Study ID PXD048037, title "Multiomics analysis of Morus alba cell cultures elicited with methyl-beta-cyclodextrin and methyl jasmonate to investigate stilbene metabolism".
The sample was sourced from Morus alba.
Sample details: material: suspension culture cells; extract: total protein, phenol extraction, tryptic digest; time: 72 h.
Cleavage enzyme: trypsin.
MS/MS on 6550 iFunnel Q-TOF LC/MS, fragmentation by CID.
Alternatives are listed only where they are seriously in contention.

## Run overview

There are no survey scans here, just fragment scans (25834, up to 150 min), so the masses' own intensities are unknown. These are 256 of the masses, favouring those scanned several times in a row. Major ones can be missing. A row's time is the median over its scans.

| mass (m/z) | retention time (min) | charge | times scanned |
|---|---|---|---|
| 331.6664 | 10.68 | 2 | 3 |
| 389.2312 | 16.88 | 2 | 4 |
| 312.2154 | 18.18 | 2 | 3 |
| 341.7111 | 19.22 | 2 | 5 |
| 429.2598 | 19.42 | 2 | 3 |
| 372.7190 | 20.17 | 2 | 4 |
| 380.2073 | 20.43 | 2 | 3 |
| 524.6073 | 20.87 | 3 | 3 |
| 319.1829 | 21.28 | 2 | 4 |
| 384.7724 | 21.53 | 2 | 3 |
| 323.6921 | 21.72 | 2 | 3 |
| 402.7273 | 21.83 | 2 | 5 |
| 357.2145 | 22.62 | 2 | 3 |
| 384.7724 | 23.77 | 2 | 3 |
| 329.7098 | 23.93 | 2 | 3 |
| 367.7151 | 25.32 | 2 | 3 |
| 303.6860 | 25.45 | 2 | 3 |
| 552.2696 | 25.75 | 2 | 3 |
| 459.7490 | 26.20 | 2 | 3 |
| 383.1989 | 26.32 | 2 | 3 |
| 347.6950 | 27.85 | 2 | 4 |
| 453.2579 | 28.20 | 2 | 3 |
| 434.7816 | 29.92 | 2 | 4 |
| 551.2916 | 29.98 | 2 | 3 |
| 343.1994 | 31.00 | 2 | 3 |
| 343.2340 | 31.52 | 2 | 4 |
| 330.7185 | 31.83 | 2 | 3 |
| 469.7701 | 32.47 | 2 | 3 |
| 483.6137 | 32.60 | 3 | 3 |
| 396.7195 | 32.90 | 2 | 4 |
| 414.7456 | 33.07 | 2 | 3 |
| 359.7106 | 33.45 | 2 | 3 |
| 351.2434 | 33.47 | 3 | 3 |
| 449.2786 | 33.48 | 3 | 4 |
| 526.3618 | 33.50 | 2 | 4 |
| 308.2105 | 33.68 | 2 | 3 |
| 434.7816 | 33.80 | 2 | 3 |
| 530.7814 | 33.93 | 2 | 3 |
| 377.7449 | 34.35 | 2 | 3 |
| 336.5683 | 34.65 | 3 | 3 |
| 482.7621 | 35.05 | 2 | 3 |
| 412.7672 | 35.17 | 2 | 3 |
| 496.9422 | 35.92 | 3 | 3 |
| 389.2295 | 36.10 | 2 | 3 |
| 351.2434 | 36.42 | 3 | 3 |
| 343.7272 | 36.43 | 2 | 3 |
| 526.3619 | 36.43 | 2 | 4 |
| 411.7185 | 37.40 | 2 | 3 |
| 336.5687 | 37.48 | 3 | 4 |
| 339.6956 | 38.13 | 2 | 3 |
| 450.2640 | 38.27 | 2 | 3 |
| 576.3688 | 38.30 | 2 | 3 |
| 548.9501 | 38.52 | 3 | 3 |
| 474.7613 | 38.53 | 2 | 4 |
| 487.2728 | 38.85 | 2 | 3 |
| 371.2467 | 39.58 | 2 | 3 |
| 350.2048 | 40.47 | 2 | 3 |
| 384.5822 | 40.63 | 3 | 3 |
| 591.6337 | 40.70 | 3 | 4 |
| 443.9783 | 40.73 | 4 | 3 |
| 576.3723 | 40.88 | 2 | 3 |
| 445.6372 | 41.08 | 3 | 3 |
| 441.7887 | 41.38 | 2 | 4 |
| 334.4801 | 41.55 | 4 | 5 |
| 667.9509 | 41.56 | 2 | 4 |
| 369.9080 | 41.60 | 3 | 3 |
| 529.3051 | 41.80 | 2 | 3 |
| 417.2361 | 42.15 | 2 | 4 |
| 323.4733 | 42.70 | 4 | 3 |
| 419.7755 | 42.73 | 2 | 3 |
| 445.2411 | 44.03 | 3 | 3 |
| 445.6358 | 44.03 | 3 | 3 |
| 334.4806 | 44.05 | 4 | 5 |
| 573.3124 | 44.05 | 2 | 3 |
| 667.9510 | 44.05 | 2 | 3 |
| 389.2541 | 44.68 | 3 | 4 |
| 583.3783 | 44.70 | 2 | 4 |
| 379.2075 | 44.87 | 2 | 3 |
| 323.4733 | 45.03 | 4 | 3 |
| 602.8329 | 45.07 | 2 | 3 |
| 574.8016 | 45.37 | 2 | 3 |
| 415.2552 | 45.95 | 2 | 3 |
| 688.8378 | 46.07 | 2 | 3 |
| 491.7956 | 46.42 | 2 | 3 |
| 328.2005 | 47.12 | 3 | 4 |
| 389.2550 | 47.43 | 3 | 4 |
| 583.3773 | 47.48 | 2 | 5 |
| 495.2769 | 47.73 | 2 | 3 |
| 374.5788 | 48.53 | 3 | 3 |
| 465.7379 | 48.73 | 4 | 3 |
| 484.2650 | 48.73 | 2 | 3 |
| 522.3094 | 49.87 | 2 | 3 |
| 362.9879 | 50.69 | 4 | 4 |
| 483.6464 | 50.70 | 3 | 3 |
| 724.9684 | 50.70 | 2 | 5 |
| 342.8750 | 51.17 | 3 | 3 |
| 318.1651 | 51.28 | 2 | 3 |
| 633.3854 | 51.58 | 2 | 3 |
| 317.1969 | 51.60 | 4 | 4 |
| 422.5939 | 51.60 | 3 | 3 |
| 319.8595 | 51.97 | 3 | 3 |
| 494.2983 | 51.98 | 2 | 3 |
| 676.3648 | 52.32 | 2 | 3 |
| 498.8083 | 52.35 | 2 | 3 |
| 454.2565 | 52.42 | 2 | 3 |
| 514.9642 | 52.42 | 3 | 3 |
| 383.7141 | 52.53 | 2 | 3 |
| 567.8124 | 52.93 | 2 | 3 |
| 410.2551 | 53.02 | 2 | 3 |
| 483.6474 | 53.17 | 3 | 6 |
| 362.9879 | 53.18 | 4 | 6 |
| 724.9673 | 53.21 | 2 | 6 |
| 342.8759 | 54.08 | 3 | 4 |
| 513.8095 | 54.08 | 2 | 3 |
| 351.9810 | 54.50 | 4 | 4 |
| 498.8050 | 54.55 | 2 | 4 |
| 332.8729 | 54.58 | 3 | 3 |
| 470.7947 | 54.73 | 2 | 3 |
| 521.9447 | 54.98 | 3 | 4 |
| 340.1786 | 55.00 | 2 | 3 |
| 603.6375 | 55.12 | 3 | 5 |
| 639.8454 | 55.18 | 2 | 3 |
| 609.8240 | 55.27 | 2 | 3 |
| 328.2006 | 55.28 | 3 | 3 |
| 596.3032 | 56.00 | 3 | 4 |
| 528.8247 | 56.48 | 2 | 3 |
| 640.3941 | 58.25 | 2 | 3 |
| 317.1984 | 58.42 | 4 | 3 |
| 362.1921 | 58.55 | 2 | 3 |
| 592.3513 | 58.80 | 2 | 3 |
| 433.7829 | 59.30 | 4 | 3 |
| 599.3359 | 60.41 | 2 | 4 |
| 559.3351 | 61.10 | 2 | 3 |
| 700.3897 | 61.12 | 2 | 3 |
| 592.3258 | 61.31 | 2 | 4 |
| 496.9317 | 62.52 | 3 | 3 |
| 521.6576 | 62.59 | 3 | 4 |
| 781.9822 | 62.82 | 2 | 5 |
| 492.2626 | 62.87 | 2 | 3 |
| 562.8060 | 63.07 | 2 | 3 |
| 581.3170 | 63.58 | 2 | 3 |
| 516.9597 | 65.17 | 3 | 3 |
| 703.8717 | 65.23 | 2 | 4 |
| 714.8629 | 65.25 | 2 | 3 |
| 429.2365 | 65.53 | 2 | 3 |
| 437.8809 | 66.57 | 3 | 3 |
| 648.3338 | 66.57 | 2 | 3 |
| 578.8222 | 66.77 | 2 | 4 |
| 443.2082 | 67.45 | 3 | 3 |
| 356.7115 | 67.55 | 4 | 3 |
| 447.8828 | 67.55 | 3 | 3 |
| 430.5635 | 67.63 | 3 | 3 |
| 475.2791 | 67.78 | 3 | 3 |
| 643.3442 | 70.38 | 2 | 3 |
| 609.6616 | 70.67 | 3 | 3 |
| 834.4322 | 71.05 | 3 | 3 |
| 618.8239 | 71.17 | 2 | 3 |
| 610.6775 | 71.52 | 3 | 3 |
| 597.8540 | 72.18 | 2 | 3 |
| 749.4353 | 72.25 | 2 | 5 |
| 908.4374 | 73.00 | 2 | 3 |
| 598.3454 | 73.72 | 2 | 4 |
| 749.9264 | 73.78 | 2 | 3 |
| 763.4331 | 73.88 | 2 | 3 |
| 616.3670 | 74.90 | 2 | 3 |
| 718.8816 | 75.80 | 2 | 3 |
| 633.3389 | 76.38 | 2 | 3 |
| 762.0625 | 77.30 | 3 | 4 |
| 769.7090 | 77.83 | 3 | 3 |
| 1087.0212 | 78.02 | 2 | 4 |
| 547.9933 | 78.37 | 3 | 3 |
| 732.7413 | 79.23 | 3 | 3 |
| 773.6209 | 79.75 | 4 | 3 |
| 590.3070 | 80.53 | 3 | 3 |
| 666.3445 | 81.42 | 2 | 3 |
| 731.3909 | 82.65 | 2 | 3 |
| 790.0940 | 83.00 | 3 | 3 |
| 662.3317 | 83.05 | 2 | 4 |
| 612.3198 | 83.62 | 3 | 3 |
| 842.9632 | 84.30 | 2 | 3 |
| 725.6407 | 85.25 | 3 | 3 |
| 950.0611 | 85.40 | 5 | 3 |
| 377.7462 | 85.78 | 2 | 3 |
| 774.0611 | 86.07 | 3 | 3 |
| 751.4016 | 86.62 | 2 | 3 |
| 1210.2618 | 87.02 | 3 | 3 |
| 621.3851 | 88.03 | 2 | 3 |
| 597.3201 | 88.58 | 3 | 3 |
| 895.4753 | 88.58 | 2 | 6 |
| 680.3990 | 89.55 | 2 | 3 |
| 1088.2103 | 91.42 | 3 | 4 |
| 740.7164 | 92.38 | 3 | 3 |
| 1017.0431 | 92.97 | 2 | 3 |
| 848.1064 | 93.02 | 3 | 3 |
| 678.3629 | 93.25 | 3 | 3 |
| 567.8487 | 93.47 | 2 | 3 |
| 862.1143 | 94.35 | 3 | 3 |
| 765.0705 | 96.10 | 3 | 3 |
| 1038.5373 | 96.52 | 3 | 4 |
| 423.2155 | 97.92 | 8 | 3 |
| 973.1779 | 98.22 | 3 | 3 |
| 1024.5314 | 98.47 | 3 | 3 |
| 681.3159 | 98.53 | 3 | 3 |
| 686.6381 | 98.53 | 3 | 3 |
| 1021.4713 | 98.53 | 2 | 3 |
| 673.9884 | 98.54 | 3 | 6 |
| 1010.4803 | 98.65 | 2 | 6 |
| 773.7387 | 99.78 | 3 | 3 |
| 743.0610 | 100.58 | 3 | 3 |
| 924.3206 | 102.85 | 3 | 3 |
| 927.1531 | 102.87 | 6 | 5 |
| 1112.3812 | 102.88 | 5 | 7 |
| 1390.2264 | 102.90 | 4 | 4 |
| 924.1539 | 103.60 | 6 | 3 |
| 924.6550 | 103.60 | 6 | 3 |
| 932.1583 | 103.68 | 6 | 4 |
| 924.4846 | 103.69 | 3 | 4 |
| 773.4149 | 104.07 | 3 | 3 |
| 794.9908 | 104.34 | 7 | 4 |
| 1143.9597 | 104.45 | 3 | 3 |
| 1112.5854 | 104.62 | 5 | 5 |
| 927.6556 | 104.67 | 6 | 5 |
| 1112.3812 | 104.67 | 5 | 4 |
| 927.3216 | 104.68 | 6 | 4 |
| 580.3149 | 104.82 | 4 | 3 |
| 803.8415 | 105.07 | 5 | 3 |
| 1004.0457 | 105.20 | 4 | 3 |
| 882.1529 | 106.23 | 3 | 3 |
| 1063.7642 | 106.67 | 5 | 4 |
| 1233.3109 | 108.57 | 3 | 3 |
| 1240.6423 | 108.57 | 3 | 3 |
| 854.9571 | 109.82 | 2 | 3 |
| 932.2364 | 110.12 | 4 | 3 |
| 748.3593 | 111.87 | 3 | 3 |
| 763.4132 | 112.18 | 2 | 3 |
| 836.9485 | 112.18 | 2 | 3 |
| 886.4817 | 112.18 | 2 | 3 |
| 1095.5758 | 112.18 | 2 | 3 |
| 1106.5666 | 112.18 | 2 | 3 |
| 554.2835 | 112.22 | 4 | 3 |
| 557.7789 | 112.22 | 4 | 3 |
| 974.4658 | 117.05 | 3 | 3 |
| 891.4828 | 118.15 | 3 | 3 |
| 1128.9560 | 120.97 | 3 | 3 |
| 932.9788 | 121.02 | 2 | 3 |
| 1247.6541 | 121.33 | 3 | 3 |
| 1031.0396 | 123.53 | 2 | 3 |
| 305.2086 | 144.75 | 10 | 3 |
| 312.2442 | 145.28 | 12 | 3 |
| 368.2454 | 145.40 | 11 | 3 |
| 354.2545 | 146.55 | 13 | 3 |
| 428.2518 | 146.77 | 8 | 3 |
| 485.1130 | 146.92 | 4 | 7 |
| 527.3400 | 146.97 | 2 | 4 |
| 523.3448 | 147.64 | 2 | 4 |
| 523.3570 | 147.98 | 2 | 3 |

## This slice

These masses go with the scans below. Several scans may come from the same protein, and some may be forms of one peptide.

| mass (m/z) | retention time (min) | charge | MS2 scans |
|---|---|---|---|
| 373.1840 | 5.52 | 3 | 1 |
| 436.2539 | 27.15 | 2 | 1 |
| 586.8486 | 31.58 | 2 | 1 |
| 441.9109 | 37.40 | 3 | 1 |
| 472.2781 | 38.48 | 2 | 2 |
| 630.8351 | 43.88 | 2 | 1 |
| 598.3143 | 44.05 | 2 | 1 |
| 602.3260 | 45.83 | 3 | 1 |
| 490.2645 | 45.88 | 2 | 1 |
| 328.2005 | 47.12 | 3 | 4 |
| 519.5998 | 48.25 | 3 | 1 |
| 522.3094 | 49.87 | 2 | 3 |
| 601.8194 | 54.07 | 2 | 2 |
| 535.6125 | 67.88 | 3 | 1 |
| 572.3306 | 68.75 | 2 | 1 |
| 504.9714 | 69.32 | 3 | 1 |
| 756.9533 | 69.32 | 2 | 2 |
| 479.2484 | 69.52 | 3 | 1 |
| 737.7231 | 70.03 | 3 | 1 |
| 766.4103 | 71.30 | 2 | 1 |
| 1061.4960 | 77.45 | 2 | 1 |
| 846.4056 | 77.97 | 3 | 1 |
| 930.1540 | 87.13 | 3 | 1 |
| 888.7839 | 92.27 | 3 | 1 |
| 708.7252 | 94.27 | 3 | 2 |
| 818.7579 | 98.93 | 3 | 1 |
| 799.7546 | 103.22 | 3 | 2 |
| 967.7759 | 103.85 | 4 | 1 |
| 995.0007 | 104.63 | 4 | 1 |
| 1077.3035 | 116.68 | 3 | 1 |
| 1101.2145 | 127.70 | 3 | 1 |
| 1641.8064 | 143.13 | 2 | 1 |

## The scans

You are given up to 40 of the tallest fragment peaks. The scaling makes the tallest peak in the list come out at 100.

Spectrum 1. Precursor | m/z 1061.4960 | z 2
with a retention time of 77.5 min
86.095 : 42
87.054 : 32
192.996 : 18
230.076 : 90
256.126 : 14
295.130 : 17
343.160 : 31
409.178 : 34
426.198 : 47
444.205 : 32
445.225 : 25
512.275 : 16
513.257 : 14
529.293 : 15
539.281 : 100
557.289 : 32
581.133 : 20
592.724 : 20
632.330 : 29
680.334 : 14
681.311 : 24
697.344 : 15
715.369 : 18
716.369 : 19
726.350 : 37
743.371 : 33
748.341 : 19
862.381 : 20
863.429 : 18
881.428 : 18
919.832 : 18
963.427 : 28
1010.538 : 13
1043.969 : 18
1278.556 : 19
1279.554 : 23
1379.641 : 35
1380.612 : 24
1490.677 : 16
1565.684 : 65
Annotated peaks: imm. L/I 86.10; imm. N 87.05; b2 230.08; b3 343.16; b4-H2O 426.20; b4 444.21; a5 529.29; b5-H2O 539.28; b5 557.29; y6 632.33; y13-H2O++ 681.31; b6-NH3 726.35; b6 743.37; y8 862.38; y16-H2O++ 881.43; y9 963.43; y12 1278.56; y12 isotope 1279.55; y13 1379.64; b13 1490.68; y14 1565.68
Sequence: DNLTLWTSDITDDAGDEIK (very high)
Source protein: 14-3-3 protein 4 (L484_008661, W9RXJ7, Morus notabilis)

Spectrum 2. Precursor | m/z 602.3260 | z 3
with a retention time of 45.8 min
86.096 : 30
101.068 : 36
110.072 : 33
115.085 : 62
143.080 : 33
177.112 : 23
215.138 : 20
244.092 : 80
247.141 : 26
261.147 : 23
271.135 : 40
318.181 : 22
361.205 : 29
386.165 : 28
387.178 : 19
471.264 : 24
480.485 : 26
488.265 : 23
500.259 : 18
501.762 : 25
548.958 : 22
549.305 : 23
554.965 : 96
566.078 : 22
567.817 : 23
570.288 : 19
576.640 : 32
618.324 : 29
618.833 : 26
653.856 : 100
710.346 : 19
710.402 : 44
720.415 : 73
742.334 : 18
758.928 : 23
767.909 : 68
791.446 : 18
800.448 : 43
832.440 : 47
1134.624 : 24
Annotated peaks: imm. L/I 86.10; imm. H 110.07; a2 115.09; b2 143.08; internal QD 244.09; b3 271.14; b4 386.17; y15+++ 554.97; y10++ 567.82; b6 570.29; y12++ 653.86; y13++ 710.40; y6 720.42; y14++ 767.91; y7 791.45; y10 1134.62
Sequence: AAQDIATTELAPTHPIR (very high)
Source protein: a variant or close relative of 14-3-3 protein 4 (L484_008661, W9RXJ7, Morus notabilis)

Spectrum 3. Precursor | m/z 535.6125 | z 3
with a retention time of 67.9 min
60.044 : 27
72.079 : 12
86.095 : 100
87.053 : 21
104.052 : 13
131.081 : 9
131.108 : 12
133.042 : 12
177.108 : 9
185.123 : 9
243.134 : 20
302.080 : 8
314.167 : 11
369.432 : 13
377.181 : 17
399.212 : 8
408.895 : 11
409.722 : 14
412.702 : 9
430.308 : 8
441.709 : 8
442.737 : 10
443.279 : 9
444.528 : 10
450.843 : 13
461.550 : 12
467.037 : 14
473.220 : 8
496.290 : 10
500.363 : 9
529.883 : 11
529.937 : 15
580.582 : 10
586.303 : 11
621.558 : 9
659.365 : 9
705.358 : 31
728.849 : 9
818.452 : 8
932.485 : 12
Annotated peaks: imm. S 60.04; imm. L/I 86.10; imm. C(cam) 133.04; b2 243.13; y7++ 409.72; y4 430.31; b4 473.22; precursor-NH3+++ 529.94; b5 586.30; y6 705.36; y7 818.45; y8 932.49
Sequence: IETELSNIC[Carbamidomethyl]DGILK (very high)
Source protein: a variant or close relative of 14-3-3 protein 4 (L484_008661, W9RXJ7, Morus notabilis)

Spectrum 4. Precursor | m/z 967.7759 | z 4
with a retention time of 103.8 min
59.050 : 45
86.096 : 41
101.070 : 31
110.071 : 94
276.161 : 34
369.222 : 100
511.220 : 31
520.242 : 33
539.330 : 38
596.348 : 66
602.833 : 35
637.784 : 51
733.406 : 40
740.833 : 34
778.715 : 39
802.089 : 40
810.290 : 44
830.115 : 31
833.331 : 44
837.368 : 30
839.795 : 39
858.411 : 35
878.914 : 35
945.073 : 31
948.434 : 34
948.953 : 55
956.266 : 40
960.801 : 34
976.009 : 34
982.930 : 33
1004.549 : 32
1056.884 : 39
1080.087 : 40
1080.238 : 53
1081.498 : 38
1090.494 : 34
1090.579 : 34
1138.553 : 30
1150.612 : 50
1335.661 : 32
Annotated peaks: nothing assigned
Sequence: no reliable match

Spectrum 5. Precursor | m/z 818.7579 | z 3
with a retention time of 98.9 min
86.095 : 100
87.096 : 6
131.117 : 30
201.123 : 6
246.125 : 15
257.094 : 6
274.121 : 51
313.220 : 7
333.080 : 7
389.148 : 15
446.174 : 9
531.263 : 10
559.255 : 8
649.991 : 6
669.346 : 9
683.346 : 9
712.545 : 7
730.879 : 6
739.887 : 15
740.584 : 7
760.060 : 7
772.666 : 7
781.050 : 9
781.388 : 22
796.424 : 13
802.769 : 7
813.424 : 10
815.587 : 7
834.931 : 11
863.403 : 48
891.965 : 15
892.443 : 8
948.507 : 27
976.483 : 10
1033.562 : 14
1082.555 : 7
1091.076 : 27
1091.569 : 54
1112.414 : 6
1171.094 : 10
Annotated peaks: imm. L/I 86.10; a2 246.13; b2 274.12; b3 389.15; b4 446.17; a5 531.26; b5 559.26; b12++ 683.35; b13-H2O++ 730.88; b13++ 739.89; b14++ 796.42; y16++ 834.93; y9 863.40; y17++ 891.97; y18++ 948.51; y10 976.48; y20++ 1033.56; y21-NH3++ 1082.56; y21++ 1091.08; y21++ isotope 1091.57; y22++ 1171.09
Sequence: IC[Carbamidomethyl]DGILNLLESHLIPSASSAESK (high)
Source protein: 14-3-3 protein 4 (L484_008661, W9RXJ7, Morus notabilis)

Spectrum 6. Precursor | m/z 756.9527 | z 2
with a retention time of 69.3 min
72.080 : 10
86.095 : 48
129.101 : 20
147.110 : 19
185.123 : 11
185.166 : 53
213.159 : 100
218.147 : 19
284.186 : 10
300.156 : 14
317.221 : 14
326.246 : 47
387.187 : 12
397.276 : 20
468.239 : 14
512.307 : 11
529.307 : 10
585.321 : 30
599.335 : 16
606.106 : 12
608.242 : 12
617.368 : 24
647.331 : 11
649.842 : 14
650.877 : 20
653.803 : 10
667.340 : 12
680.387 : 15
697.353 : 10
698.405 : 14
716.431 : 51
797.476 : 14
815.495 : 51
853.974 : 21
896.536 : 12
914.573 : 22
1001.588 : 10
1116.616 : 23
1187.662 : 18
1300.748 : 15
Annotated peaks: imm. V 72.08; imm. L/I 86.10; y1-H2O 129.10; y1 147.11; a2 185.17; b2 213.16; y2 218.15; internal LAD 300.16; y3 317.22; b3 326.25; internal LADS 387.19; b4 397.28; b5 512.31; y6-NH3 529.31; y13-H2O++ 585.32; b6 599.34; y7 617.37; y14++ 650.88; b7-H2O 680.39; b7 698.41; y8 716.43; b8 797.48; y9 815.50; b9 896.54; y10 914.57; y11 1001.59; y12 1116.62; y13 1187.66; y14 1300.75
Sequence: LVLADSVVVATGAVAK (very high)
Source protein: Thioredoxin reductase 2 (L484_007054, W9RKP0, Morus notabilis)

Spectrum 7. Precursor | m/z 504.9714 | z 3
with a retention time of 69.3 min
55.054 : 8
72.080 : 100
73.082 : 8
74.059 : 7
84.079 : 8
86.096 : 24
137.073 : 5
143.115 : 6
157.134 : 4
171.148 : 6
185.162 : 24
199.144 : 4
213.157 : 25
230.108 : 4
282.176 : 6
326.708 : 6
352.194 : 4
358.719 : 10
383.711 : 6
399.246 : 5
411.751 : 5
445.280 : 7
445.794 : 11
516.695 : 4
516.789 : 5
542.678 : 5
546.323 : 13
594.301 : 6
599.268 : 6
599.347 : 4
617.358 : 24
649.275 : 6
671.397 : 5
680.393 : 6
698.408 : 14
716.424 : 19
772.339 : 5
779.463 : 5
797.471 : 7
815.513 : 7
The same neutral mass as scan 6, in a different charge state and at about the same time. The peaks in common include scan 6's b2, b6, b7, b8, y7, y8 and y9.
Annotated peaks: imm. V 72.08; imm. V isotope 73.08; y1++ 74.06; imm. L/I 86.10; internal VV-CO 171.15; a2 185.16; internal VV 199.14; b2 213.16; y8++ 358.72; y9-H2O++ 399.25; y5 445.28; y6 546.32; b6 599.35; y7 617.36; b7-H2O 680.39; b7 698.41; y8 716.42; b8-H2O 779.46; b8 797.47; y9 815.51
Sequence: LVLADSVVVATGAVAK (very high)
Source protein: Thioredoxin reductase 2 (L484_007054, W9RKP0, Morus notabilis)

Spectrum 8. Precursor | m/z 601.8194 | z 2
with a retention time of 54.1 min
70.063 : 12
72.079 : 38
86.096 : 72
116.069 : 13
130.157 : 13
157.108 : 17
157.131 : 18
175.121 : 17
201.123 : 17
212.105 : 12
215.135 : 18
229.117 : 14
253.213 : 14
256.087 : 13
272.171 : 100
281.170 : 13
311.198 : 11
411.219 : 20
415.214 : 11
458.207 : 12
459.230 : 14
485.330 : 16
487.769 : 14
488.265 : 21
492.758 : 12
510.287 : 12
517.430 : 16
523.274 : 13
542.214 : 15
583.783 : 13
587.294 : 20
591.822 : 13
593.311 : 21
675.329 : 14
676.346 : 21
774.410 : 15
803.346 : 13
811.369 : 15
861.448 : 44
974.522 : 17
Annotated peaks: imm. V 72.08; imm. L/I 86.10; y1-H2O 157.11; y1 175.12; a2 201.12; b2 229.12; b4-H2O 411.22; y9++ 487.77; b5-H2O 510.29; precursor-NH3++ 593.31; y6 675.33; y7 774.41; y8 861.45; y9 974.52
Sequence: IDISVSDALNR (high)
Source protein: threonine--tRNA ligase (L484_027813, W9RCY1, Morus notabilis)

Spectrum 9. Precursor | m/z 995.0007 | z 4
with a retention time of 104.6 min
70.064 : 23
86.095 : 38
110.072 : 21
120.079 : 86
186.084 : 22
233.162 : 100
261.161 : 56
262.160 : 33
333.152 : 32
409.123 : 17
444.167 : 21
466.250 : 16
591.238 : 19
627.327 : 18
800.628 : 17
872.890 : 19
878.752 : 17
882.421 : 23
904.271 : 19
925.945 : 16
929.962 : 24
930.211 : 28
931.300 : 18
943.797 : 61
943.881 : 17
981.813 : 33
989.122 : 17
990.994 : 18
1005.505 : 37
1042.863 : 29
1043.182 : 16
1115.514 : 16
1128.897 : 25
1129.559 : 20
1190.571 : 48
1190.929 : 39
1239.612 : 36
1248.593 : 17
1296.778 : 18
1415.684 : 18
Annotated peaks: imm. P 70.06; imm. L/I 86.10; imm. H 110.07; imm. F 120.08; a2 233.16; b2 261.16; y5 627.33; y34++++ 929.96; y34++++ isotope 930.21; y26+++ 943.80; y29+++ 1042.86; y31+++ 1128.90; y33+++ 1190.57; y34+++ 1239.61; y23++ 1248.59
Sequence: LFFGQEEIAIPVHSTIEAAC[Carbamidomethyl]AAHPTADVFINFASFR (low)
Source protein: ATP citrate synthase (L484_009247, W9S3Z1, Morus notabilis), if the peptide is right

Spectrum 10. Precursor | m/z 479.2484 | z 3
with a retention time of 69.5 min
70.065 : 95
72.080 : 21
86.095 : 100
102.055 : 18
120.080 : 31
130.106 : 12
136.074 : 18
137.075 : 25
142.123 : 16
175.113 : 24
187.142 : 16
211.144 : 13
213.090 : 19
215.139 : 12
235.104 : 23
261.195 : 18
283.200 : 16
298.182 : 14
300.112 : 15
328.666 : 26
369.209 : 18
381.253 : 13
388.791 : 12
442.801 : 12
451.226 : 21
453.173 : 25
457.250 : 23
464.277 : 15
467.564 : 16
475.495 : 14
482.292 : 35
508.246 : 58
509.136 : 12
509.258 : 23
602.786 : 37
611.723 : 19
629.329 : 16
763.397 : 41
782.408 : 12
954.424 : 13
Annotated peaks: imm. P 70.07; imm. L/I 86.10; imm. E 102.06; imm. F 120.08; a2 187.14; internal PI 211.14; b2 215.14; internal SF 235.10; b4 369.21; y3 451.23; b5-H2O 464.28; b5 482.29; y4 508.25; y11-NH3++ 602.79; b8-H2O 763.40; y8 954.42
Sequence: LTGPIPDSFGEFR (high)
Source protein: Polygalacturonase inhibitor (L484_028058, W9SID6, Morus notabilis)

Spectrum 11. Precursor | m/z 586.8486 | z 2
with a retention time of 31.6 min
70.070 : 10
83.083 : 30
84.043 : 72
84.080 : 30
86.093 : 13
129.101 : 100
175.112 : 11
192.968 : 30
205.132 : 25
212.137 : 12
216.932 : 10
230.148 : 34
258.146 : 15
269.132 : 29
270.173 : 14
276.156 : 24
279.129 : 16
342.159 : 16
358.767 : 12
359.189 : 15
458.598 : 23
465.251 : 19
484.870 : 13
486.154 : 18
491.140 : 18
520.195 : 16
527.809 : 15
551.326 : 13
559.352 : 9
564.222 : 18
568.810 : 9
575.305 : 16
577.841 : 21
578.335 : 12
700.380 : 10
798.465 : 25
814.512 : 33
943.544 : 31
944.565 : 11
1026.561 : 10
Annotated peaks: imm. E-H2O 84.04; imm. K-NH3 84.08; y1-H2O 129.10; b2-H2O 212.14; b2 230.15; b5++ 258.15; y2 276.16; b3-NH3 342.16; b3 359.19; y10-NH3++ 527.81; y5 559.35; precursor-H2O++ 577.84; precursor-NH3++ 578.34; b8 798.47; y8 814.51; y9 943.54
Sequence: TKEGVVLAVEK (very high)
Source protein: Proteasome subunit alpha type (L484_024735, W9RD00, Morus notabilis)

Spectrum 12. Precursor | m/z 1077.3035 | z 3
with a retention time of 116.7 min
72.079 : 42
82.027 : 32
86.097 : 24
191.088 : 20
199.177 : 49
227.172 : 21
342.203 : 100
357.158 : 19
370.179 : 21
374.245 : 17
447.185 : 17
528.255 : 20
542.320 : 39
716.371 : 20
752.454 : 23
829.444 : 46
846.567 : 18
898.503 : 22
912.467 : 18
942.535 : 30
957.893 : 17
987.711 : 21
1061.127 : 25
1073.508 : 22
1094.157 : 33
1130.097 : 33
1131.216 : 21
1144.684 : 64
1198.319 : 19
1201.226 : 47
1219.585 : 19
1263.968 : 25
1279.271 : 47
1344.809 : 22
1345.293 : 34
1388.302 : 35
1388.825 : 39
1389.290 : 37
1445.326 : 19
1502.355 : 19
Annotated peaks: imm. V 72.08; imm. L/I 86.10; a2 199.18; b2 227.17; b3 342.20; y3 374.25; b5 542.32; b8 829.44; b9 942.54; y20++ 1094.16; y21++ 1144.68; y22++ 1201.23; y24++ 1279.27; y25++ 1344.81; y26++ 1388.30; y28++ 1502.36
Sequence: LIDISMGVITPLSEQLTKPLPNALVLVNLK (high)
Source protein: 4-hydroxy-3-methylbut-2-en-1-yl diphosphate synthase (ferredoxin), chloroplastic (HDS, A0A1D8KVW1, Morus alba)

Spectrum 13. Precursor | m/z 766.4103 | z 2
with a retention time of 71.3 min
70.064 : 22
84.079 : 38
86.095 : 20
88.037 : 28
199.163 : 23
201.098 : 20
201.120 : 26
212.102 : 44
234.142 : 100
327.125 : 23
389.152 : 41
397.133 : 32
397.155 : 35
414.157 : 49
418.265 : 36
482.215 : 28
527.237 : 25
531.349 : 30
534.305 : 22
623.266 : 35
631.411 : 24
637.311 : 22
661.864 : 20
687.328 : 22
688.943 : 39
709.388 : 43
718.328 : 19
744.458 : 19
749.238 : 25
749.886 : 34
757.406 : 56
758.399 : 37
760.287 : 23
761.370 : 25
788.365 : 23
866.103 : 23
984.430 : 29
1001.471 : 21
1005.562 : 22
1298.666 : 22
Annotated peaks: imm. P 70.06; imm. K-NH3 84.08; imm. L/I 86.10; b2 212.10; y2 234.14; b3 327.13; b4-NH3 397.13; b4 414.16; y4 418.27; b5 527.24; y5 531.35; y13++ 709.39; y7 744.46; precursor-H2O++ 757.41; b7 788.37; b9-NH3 984.43; b9 1001.47; y9 1005.56; b12 1298.67
Sequence: NPDSLNFNVIAISK (very high)
Source protein: ubiquitinyl hydrolase 1 (L484_024018, W9RXQ9, Morus notabilis)

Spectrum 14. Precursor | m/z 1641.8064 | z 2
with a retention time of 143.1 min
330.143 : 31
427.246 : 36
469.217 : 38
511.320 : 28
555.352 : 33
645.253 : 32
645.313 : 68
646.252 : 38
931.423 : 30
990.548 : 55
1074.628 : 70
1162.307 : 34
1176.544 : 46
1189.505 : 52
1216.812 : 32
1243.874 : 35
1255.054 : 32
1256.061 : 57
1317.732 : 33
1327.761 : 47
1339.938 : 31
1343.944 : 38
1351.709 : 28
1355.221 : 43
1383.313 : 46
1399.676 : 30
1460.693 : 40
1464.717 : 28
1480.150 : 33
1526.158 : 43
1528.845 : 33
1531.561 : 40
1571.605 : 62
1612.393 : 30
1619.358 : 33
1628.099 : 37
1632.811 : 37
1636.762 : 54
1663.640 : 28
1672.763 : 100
Annotated peaks: b3 330.14; b6 645.25; y9 1074.63; y11 1317.73; y24++ 1355.22; precursor-H2O++ 1632.81
Sequence: [Gln->pyro-Glu]-QAFDEAIAELDTLGEESYKDSTLIMQLLR (low)
Source protein: a variant or close relative of 14-3-3 protein 4 (L484_008661, W9RXJ7, Morus notabilis), if the peptide is right

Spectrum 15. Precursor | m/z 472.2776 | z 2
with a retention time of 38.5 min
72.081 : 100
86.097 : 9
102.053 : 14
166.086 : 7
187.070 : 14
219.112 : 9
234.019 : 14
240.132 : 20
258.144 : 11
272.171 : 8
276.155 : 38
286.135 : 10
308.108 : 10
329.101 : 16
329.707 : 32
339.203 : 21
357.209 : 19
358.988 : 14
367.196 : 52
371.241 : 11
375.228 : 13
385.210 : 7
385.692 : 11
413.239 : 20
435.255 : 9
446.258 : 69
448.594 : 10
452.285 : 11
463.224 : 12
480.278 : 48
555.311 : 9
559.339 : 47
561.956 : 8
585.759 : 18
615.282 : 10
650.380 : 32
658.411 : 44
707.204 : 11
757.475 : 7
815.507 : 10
Annotated peaks: imm. V 72.08; imm. L/I 86.10; a1 102.05; b2 187.07; a3 258.14; y2 276.16; b3 286.14; y6++ 329.71; y3-H2O 357.21; b4-H2O 367.20; y3 375.23; b4 385.21; internal LAVE 413.24; y4 446.26; b5-H2O 480.28; y5 559.34; b7-H2O 650.38; y6 658.41; y7 757.48
Sequence: EGVVLAVEK (very high)
Source protein: Proteasome subunit alpha type (L484_024735, W9RD00, Morus notabilis)

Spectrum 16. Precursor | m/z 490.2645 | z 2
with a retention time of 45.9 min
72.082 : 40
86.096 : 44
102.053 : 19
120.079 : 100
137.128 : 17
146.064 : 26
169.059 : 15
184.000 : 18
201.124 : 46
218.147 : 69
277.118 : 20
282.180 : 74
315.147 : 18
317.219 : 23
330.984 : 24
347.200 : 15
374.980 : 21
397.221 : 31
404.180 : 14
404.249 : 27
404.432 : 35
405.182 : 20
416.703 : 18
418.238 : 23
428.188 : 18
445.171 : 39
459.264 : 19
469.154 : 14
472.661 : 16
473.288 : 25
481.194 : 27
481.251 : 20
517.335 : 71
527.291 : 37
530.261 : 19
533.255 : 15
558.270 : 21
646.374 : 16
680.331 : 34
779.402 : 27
Annotated peaks: imm. V 72.08; imm. L/I 86.10; imm. F 120.08; b2-H2O 169.06; y2-NH3 201.12; y2 218.15; internal FE 277.12; y3 317.22; y7++ 397.22; y4 404.25; b4-H2O 445.17; precursor-H2O++ 481.25; y5 517.34; y6 646.37
Sequence: EGFEISVAK (high)
Source protein: dihydrolipoyl dehydrogenase (L484_007729, W9QVW5, Morus notabilis)

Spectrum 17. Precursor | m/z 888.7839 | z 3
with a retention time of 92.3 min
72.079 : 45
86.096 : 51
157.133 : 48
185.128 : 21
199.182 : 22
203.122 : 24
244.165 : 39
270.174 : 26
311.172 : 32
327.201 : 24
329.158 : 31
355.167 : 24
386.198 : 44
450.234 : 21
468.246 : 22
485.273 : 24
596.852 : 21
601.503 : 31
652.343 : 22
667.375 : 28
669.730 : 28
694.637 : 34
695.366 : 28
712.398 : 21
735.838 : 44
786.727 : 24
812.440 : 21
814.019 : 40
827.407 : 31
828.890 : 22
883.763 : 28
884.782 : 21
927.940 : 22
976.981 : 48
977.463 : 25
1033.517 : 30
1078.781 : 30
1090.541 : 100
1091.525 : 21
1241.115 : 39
Annotated peaks: imm. V 72.08; imm. L/I 86.10; a2 157.13; b2 185.13; a3 244.17; internal VNI 327.20; b4 386.20; b5-NH3 468.25; b5 485.27; b7-NH3 695.37; b7 712.40; y13++ 735.84; y23+++ 827.41; y18++ 976.98; y19++ 1033.52; y20++ 1090.54
Sequence: ALSNVNIVQAAIGGWHC[Carbamidomethyl]LAVDDQGR (high)
Source protein: 14-3-3 protein 4 (L484_008661, W9RXJ7, Morus notabilis)

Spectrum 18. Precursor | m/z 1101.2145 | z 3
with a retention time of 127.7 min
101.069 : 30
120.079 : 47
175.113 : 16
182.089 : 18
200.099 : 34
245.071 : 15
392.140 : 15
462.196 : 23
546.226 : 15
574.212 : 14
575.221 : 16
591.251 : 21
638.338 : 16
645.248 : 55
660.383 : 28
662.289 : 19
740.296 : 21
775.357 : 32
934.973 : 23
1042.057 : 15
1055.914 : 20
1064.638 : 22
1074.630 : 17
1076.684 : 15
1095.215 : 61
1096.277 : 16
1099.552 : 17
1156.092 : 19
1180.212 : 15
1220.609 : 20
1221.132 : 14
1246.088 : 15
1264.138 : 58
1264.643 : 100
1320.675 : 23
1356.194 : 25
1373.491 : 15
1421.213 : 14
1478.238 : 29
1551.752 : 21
Annotated peaks: imm. F 120.08; b2 200.10; b4 462.20; b5-NH3 574.21; b5 591.25; b6-NH3 645.25; y5 660.38; b6 662.29; b7 775.36; y16++ 934.97; y18++ 1042.06; y9 1074.63; precursor-H2O+++ 1095.22; y19++ 1099.55; y20++ 1156.09; y21++ 1220.61; y22++ 1264.14; y22++ isotope 1264.64; y23++ 1320.68; y24++ 1356.19; y26++ 1478.24; y27++ 1551.75
Sequence: QAFDEAISELDTLGEDSYKDSTLIMQLLR (high)
Source protein: 14-3-3 protein 4 (L484_008661, W9RXJ7, Morus notabilis)

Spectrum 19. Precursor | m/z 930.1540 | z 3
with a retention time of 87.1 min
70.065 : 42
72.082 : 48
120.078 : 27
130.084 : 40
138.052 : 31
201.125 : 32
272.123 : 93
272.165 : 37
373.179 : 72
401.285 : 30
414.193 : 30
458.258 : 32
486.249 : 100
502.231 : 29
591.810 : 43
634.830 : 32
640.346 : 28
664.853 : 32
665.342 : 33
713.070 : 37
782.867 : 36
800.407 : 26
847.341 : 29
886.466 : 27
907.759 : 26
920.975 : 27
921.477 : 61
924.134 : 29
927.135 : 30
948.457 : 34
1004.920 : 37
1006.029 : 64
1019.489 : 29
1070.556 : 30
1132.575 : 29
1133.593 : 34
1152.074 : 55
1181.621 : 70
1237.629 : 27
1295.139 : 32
Annotated peaks: imm. P 70.07; imm. V 72.08; imm. F 120.08; b2 201.13; internal GDV 272.12; a5 458.26; b5 486.25; y12++ 664.85; y15++ 800.41; y18++ 920.98; precursor-H2O+++ 924.13; b9 948.46; y20++ 1006.03; b10 1019.49; y21++ 1070.56; b11 1132.58; y22++ 1152.07; y11 1181.62
Sequence: VTDGIYEGIAIGGDVFPGSTLSDHVLR (high)
Source protein: ATP citrate synthase (L484_009247, W9S3Z1, Morus notabilis) (or a close relative)

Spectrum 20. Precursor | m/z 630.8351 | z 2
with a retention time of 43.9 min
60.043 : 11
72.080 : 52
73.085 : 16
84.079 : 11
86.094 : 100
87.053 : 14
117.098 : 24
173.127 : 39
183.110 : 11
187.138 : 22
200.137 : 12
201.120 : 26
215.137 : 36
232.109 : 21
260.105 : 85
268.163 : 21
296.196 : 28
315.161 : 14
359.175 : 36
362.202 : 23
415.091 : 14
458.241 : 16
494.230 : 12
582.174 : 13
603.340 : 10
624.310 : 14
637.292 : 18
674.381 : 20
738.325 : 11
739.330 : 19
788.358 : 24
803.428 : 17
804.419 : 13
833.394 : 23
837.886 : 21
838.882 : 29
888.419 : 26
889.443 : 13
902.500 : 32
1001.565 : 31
Annotated peaks: imm. S 60.04; imm. V 72.08; imm. K-NH3 84.08; imm. L/I 86.09; a2 232.11; b2 260.11; b3 359.18; y3 362.20; b4 458.24; y5 603.34; y6 674.38; y7 803.43; y8 902.50; y9 1001.57
Sequence: VC[Carbamidomethyl]VVEALQSQK (very high)
Source protein: 14-3-3 protein 4 (L484_008661, W9RXJ7, Morus notabilis)

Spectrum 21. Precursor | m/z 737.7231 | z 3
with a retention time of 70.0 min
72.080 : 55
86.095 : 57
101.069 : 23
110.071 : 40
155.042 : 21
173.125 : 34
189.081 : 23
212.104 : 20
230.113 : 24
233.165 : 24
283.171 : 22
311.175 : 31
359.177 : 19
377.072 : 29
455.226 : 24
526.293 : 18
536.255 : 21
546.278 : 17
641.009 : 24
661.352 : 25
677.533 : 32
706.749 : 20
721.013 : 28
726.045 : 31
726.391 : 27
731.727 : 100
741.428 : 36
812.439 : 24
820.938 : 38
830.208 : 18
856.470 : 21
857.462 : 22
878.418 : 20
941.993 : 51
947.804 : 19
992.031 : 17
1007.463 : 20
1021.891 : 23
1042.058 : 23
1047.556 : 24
Annotated peaks: imm. V 72.08; imm. L/I 86.10; a1 101.07; imm. H 110.07; b2-H2O 212.10; b2 230.11; b3-H2O 311.18; y20+++ 661.35; precursor-H2O+++ 731.73; y16-NH3++ 812.44; y16++ 820.94; y17++ 856.47; y19++ 941.99; y21++ 1042.06
Sequence: QTVGNAC[Carbamidomethyl]GTIGLLHAVGNITSK (low)
Source protein: ubiquitinyl hydrolase 1 (L484_024018, W9RXQ9, Morus notabilis), if the peptide is right

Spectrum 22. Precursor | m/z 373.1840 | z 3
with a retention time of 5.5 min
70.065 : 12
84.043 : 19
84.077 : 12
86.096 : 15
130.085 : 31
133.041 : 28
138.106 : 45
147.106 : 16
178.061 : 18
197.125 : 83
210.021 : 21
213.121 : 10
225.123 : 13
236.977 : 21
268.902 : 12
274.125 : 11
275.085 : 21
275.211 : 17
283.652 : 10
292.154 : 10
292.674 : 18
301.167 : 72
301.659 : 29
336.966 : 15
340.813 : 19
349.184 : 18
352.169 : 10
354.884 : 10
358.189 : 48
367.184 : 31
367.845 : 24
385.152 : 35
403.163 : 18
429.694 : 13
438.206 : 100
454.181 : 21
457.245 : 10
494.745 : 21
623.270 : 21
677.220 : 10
Annotated peaks: imm. P 70.07; imm. E-H2O 84.04; imm. L/I 86.10; y1-NH3 130.09; imm. C(cam) 133.04; y2++ 138.11; b2-H2O 225.12; y2 275.21; y5++ 301.17; y6-H2O++ 349.18; y6++ 358.19; precursor-H2O+++ 367.18; b3-H2O 385.15; b3 403.16; y7-NH3++ 429.69; y7++ 438.21; y8++ 494.75
Sequence: ELC[Carbamidomethyl]NPNDKK (high)
Source protein: Polygalacturonase inhibitor (L484_028058, W9SID6, Morus notabilis)

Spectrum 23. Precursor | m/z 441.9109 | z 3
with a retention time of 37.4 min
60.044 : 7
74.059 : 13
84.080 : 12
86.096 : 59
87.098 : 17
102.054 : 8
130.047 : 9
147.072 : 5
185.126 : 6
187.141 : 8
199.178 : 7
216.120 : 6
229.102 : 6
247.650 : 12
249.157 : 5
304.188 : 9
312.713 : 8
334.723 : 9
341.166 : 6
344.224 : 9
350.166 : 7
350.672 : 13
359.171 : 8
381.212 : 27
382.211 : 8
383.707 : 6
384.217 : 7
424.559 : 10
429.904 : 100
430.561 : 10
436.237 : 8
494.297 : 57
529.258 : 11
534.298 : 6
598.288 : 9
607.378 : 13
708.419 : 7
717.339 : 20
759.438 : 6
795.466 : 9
Annotated peaks: imm. S 60.04; y1++ 74.06; imm. K-NH3 84.08; imm. L/I 86.10; imm. E 102.05; internal LA 185.13; y4++ 247.65; y5++ 304.19; b7-H2O++ 350.17; b7++ 359.17; y3 381.21; b4-H2O 382.21; precursor-NH3+++ 436.24; y4 494.30; b5 529.26; b6-H2O 598.29; y5 607.38; y6 708.42; b7 717.34; y7 795.47
Sequence: KEAAESTLLAYK (very high)
Source protein: 14-3-3 protein 4 (L484_008661, W9RXJ7, Morus notabilis)

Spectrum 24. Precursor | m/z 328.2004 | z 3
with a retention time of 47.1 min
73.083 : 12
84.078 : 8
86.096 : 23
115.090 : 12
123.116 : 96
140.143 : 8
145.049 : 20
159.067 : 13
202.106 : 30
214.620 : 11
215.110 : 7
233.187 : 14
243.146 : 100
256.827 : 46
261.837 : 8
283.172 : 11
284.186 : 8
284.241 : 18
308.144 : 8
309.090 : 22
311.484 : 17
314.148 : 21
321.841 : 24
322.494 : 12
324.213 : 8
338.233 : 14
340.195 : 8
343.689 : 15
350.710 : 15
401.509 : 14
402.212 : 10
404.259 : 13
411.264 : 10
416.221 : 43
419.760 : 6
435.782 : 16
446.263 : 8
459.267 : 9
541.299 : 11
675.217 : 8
Annotated peaks: nothing assigned
Sequence: no confident match

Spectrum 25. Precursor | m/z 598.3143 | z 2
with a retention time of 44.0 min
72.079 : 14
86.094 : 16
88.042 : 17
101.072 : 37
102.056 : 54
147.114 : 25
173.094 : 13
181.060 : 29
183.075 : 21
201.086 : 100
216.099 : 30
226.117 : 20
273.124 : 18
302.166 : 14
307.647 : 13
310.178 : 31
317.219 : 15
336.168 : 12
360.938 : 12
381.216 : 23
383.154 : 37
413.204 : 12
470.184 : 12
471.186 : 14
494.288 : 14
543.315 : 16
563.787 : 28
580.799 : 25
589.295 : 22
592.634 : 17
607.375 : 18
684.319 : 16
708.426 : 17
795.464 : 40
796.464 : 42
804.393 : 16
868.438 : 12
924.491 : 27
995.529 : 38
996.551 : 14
Against scan 23, the neutral mass is about 128.10 Da lighter. The peaks in common include scan 23's y3, y4, y5, y6 and y7.
Annotated peaks: imm. L/I 86.09; a1 102.06; y1 147.11; a2 173.09; b2-H2O 183.08; b2 201.09; y2 310.18; y3 381.22; b4-H2O 383.15; b5-H2O 470.18; y4 494.29; y5 607.38; b7-H2O 684.32; y6 708.43; y7 795.46; b9-H2O 868.44; y8 924.49; y9 995.53
Sequence: EAAESTLLAYK (very high)
Source protein: 14-3-3 protein 4 (L484_008661, W9RXJ7, Morus notabilis)

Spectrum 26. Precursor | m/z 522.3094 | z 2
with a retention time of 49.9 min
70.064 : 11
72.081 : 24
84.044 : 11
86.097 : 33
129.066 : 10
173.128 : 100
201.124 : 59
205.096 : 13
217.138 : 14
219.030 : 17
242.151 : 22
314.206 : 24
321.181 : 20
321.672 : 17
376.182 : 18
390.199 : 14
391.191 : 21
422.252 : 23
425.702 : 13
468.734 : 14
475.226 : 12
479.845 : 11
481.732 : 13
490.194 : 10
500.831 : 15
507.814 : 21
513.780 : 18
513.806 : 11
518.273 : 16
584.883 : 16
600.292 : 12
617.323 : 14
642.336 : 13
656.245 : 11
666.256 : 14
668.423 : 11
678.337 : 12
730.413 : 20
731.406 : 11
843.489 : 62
Annotated peaks: imm. Q-NH3 84.04; imm. L/I 86.10; a2 173.13; b2 201.12; internal LQ 242.15; b3 314.21; y3 376.18; y7++ 422.25; y5-NH3 600.29; y5 617.32; b6 668.42; y6 730.41; y7 843.49
Sequence: SIILQIDNK (very high)
Source protein: dynamin GTPase (L484_012638, W9SHM5, Morus notabilis)

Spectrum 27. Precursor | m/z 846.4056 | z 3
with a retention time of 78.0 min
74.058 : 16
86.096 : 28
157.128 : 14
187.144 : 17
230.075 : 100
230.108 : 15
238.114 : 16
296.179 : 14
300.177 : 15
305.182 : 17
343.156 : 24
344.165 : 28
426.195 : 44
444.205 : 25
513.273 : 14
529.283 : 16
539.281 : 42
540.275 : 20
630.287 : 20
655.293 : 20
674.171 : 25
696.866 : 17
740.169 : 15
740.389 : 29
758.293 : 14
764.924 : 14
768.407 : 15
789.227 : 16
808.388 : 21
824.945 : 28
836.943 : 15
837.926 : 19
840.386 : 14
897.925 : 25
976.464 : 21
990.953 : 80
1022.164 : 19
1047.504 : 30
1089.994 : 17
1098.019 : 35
Relative to scan 1, the neutral mass is about 415.22 Da heavier. Shared peaks include scan 1's b2, b3 and b4.
Annotated peaks: imm. L/I 86.10; b2 230.08; y3 305.18; b3 343.16; b4-H2O 426.20; b4 444.21; b5-H2O 539.28; b5-NH3 540.28; y12-H2O++ 630.29; precursor-H2O+++ 840.39; y17++ 897.93; y18++ 990.95; y19++ 1047.50; y20++ 1098.02
Sequence: DNLTLWTSDITDDAGDEIKEASK (high)
Source protein: 14-3-3 protein 4 (L484_008661, W9RXJ7, Morus notabilis)

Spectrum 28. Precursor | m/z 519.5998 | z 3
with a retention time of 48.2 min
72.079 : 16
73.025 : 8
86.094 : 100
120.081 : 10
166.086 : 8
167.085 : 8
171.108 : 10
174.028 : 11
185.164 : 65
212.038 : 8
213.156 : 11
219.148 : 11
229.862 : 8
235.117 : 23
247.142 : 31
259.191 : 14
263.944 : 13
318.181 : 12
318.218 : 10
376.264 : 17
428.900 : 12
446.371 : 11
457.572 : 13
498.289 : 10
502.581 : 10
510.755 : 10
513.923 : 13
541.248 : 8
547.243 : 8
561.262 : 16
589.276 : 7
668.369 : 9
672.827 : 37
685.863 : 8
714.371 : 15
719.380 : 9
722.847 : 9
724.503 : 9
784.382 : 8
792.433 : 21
Annotated peaks: imm. V 72.08; imm. L/I 86.09; a2 185.16; b2 213.16; internal PH 235.12; y3 318.18; precursor-NH3+++ 513.92; y10-NH3++ 547.24; y6 561.26; y12++ 672.83; internal PHIYC[Carbamidomethyl]I 784.38
Sequence: LVPHIYC[Carbamidomethyl]IGDANGK (low)
Source protein: dihydrolipoyl dehydrogenase (L484_007729, W9QVW5, Morus notabilis), if the peptide is right

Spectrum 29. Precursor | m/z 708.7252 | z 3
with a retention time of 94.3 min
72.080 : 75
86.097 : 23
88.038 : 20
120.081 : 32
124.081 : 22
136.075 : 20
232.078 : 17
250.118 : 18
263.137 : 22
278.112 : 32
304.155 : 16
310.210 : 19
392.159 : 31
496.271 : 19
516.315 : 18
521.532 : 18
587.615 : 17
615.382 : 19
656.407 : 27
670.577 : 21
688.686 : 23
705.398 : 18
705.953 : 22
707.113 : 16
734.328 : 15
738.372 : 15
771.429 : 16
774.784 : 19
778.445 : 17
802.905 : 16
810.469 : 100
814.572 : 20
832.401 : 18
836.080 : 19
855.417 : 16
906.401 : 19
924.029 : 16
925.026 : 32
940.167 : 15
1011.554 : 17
Annotated peaks: imm. V 72.08; imm. L/I 86.10; imm. D 88.04; imm. F 120.08; imm. Y 136.08; a2 250.12; b2 278.11; internal PLV 310.21; b3 392.16; y6 656.41; y13++ 705.40; y15++ 810.47; y17++ 924.03
Sequence: NYNIPLVADIHFAPSIALR (high)
Source protein: 4-hydroxy-3-methylbut-2-en-1-yl diphosphate synthase (ferredoxin), chloroplastic (HDS, A0A1D8KVW1, Morus alba)

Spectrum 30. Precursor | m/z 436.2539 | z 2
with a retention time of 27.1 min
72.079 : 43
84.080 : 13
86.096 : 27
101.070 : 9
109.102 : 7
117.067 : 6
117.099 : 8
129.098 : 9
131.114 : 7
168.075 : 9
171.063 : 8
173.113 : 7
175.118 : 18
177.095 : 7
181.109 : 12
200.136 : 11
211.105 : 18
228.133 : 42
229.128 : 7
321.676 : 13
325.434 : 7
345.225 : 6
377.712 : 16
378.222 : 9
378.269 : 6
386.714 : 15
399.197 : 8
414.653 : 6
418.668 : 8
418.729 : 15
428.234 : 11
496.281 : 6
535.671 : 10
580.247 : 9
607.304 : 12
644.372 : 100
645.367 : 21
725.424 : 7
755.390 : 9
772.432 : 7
Annotated peaks: imm. V 72.08; imm. L/I 86.10; imm. Q 101.07; y1 175.12; a2 200.14; b2-NH3 211.11; b2 228.13; y4-NH3++ 229.13; y3 345.23; y7-H2O++ 377.71; y7++ 386.71; y6 644.37; y7-NH3 755.39; y7 772.43
Sequence: VQGLEAVR (high)
Source protein: 14-3-3 protein 4 (L484_008661, W9RXJ7, Morus notabilis)

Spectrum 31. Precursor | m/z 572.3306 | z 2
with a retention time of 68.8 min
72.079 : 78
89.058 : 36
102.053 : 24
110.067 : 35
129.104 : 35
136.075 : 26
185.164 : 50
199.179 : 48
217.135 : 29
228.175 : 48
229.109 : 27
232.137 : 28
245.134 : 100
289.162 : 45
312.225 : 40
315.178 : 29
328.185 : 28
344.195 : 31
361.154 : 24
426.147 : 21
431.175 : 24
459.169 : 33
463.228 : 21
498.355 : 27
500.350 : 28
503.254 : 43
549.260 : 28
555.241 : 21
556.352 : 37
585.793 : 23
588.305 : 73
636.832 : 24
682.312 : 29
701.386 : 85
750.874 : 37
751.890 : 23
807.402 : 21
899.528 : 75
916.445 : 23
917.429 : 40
Annotated peaks: imm. V 72.08; imm. E 102.05; a2 217.14; y2 232.14; b2 245.13; y3 289.16; internal IVV 312.23; b3 344.20; b5 556.35; y6 588.31; y7 701.39; y9 899.53
Sequence: MIVVLGELGGR (very high)
Source protein: ATP citrate synthase (L484_009247, W9S3Z1, Morus notabilis)

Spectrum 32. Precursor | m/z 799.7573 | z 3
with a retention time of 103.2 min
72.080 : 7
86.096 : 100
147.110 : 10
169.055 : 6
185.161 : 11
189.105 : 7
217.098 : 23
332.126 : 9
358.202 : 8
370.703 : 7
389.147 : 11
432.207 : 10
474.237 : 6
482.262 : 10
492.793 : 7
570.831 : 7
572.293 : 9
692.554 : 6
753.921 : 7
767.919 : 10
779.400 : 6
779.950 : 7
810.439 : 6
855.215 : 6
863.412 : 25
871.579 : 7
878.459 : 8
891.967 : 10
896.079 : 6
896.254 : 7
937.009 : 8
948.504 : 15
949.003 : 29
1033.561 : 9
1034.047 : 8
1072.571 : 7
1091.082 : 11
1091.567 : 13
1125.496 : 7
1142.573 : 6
Relative to scan 5, this peptide measures about 57.00 Da lighter. Shared peaks include that scan's y9, y17++, y18++, y20++ and y21++. Moved by the same mass, divided by the ion's charge: scan 5's b14++ to 767.92, y22++ to 1142.57.
Annotated peaks: imm. L/I 86.10; y1 147.11; a2 189.11; b2 217.10; b3 332.13; b4 389.15; y9++ 432.21; b14++ 767.92; y9 863.41; y17++ 891.97; y18++ 948.50; y18++ isotope 949.00; y20++ 1033.56; y11-NH3 1072.57; y21++ 1091.08; y22++ 1142.57
Sequence: ICDGILNLLESHLIPSASSAESK (high)
Source protein: 14-3-3 protein 4 (L484_008661, W9RXJ7, Morus notabilis)

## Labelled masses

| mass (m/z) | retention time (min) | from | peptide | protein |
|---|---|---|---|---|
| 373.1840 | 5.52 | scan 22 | ELC[Carbamidomethyl]NPNDKK | Polygalacturonase inhibitor (W9SID6) |
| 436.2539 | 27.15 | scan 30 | VQGLEAVR | 14-3-3 protein 4 (W9RXJ7) |
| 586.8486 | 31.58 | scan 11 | TKEGVVLAVEK | Proteasome subunit alpha type (W9RD00) |
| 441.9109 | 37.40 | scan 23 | KEAAESTLLAYK | 14-3-3 protein 4 (W9RXJ7) |
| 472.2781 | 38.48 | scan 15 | EGVVLAVEK | Proteasome subunit alpha type (W9RD00) |
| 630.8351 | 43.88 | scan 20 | VC[Carbamidomethyl]VVEALQSQK | 14-3-3 protein 4 (W9RXJ7) |
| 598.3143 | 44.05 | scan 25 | EAAESTLLAYK | 14-3-3 protein 4 (W9RXJ7) |
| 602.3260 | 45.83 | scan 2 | AAQDIATTELAPTHPIR | a variant or close relative of 14-3-3 protein 4 (W9RXJ7) |
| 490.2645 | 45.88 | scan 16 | EGFEISVAK | dihydrolipoyl dehydrogenase (W9QVW5) |
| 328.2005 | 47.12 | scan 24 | unlabelled | - |
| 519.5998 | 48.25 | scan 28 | LVPHIYC[Carbamidomethyl]IGDANGK (uncertain) | dihydrolipoyl dehydrogenase (W9QVW5), if the peptide is right |
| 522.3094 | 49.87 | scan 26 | SIILQIDNK | dynamin GTPase (W9SHM5) |
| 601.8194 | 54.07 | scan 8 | IDISVSDALNR | threonine--tRNA ligase (W9RCY1) |
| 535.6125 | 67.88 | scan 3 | IETELSNIC[Carbamidomethyl]DGILK | a variant or close relative of 14-3-3 protein 4 (W9RXJ7) |
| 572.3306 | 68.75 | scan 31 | MIVVLGELGGR | ATP citrate synthase (W9S3Z1) |
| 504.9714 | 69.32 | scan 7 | LVLADSVVVATGAVAK | Thioredoxin reductase 2 (W9RKP0) |
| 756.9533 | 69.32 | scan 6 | LVLADSVVVATGAVAK | Thioredoxin reductase 2 (W9RKP0) |
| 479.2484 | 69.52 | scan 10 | LTGPIPDSFGEFR | Polygalacturonase inhibitor (W9SID6) |
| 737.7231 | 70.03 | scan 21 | QTVGNAC[Carbamidomethyl]GTIGLLHAVGNITSK (uncertain) | ubiquitinyl hydrolase 1 (W9RXQ9), if the peptide is right |
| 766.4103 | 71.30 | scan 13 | NPDSLNFNVIAISK | ubiquitinyl hydrolase 1 (W9RXQ9) |
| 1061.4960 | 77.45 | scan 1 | DNLTLWTSDITDDAGDEIK | 14-3-3 protein 4 (W9RXJ7) |
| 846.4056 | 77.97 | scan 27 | DNLTLWTSDITDDAGDEIKEASK | 14-3-3 protein 4 (W9RXJ7) |
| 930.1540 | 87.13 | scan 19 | VTDGIYEGIAIGGDVFPGSTLSDHVLR | ATP citrate synthase (W9S3Z1) (or a close relative) |
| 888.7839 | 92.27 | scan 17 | ALSNVNIVQAAIGGWHC[Carbamidomethyl]LAVDDQGR | 14-3-3 protein 4 (W9RXJ7) |
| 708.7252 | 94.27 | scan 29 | NYNIPLVADIHFAPSIALR | HDS |
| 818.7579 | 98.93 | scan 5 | IC[Carbamidomethyl]DGILNLLESHLIPSASSAESK | 14-3-3 protein 4 (W9RXJ7) |
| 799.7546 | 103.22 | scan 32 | ICDGILNLLESHLIPSASSAESK | 14-3-3 protein 4 (W9RXJ7) |
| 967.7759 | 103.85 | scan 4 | unlabelled | - |
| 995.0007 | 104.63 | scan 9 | LFFGQEEIAIPVHSTIEAAC[Carbamidomethyl]AAHPTADVFINFASFR (uncertain) | ATP citrate synthase (W9S3Z1), if the peptide is right |
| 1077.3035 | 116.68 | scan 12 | LIDISMGVITPLSEQLTKPLPNALVLVNLK | HDS |
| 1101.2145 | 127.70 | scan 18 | QAFDEAISELDTLGEDSYKDSTLIMQLLR | 14-3-3 protein 4 (W9RXJ7) |
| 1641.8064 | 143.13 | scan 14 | [Gln->pyro-Glu]-QAFDEAIAELDTLGEESYKDSTLIMQLLR (uncertain) | a variant or close relative of 14-3-3 protein 4 (W9RXJ7), if the peptide is right |

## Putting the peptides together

- Scans 1, 2, 3, 5, 17, 18, 20, 23, 25, 27, 30 and 32: 11 peptides of 14-3-3 protein 4 (L484_008661, W9RXJ7, Morus notabilis) or of its close relatives. Scan 14 may belong here too.
- Scans 10 and 22: 2 peptides of Polygalacturonase inhibitor (L484_028058, W9SID6, Morus notabilis). These scans cover residues 26-34 and 181-193 of its 333 residues.
- Scans 11 and 15: 2 peptides of Proteasome subunit alpha type (L484_024735, W9RD00, Morus notabilis). These scans cover residues 52-62 of its 247 residues.
- Scans 12 and 29: 2 peptides of 4-hydroxy-3-methylbut-2-en-1-yl diphosphate synthase (ferredoxin), chloroplastic (HDS, A0A1D8KVW1, Morus alba). These scans cover residues 158-176 and 472-501 of its 740 residues.
- Scans 19 and 31: 2 peptides of ATP citrate synthase (L484_009247, W9S3Z1, Morus notabilis). These scans cover residues 190-216 and 225-235 of its 608 residues. 1 of the peptides could also come from a close relative. Scan 9 may belong here too.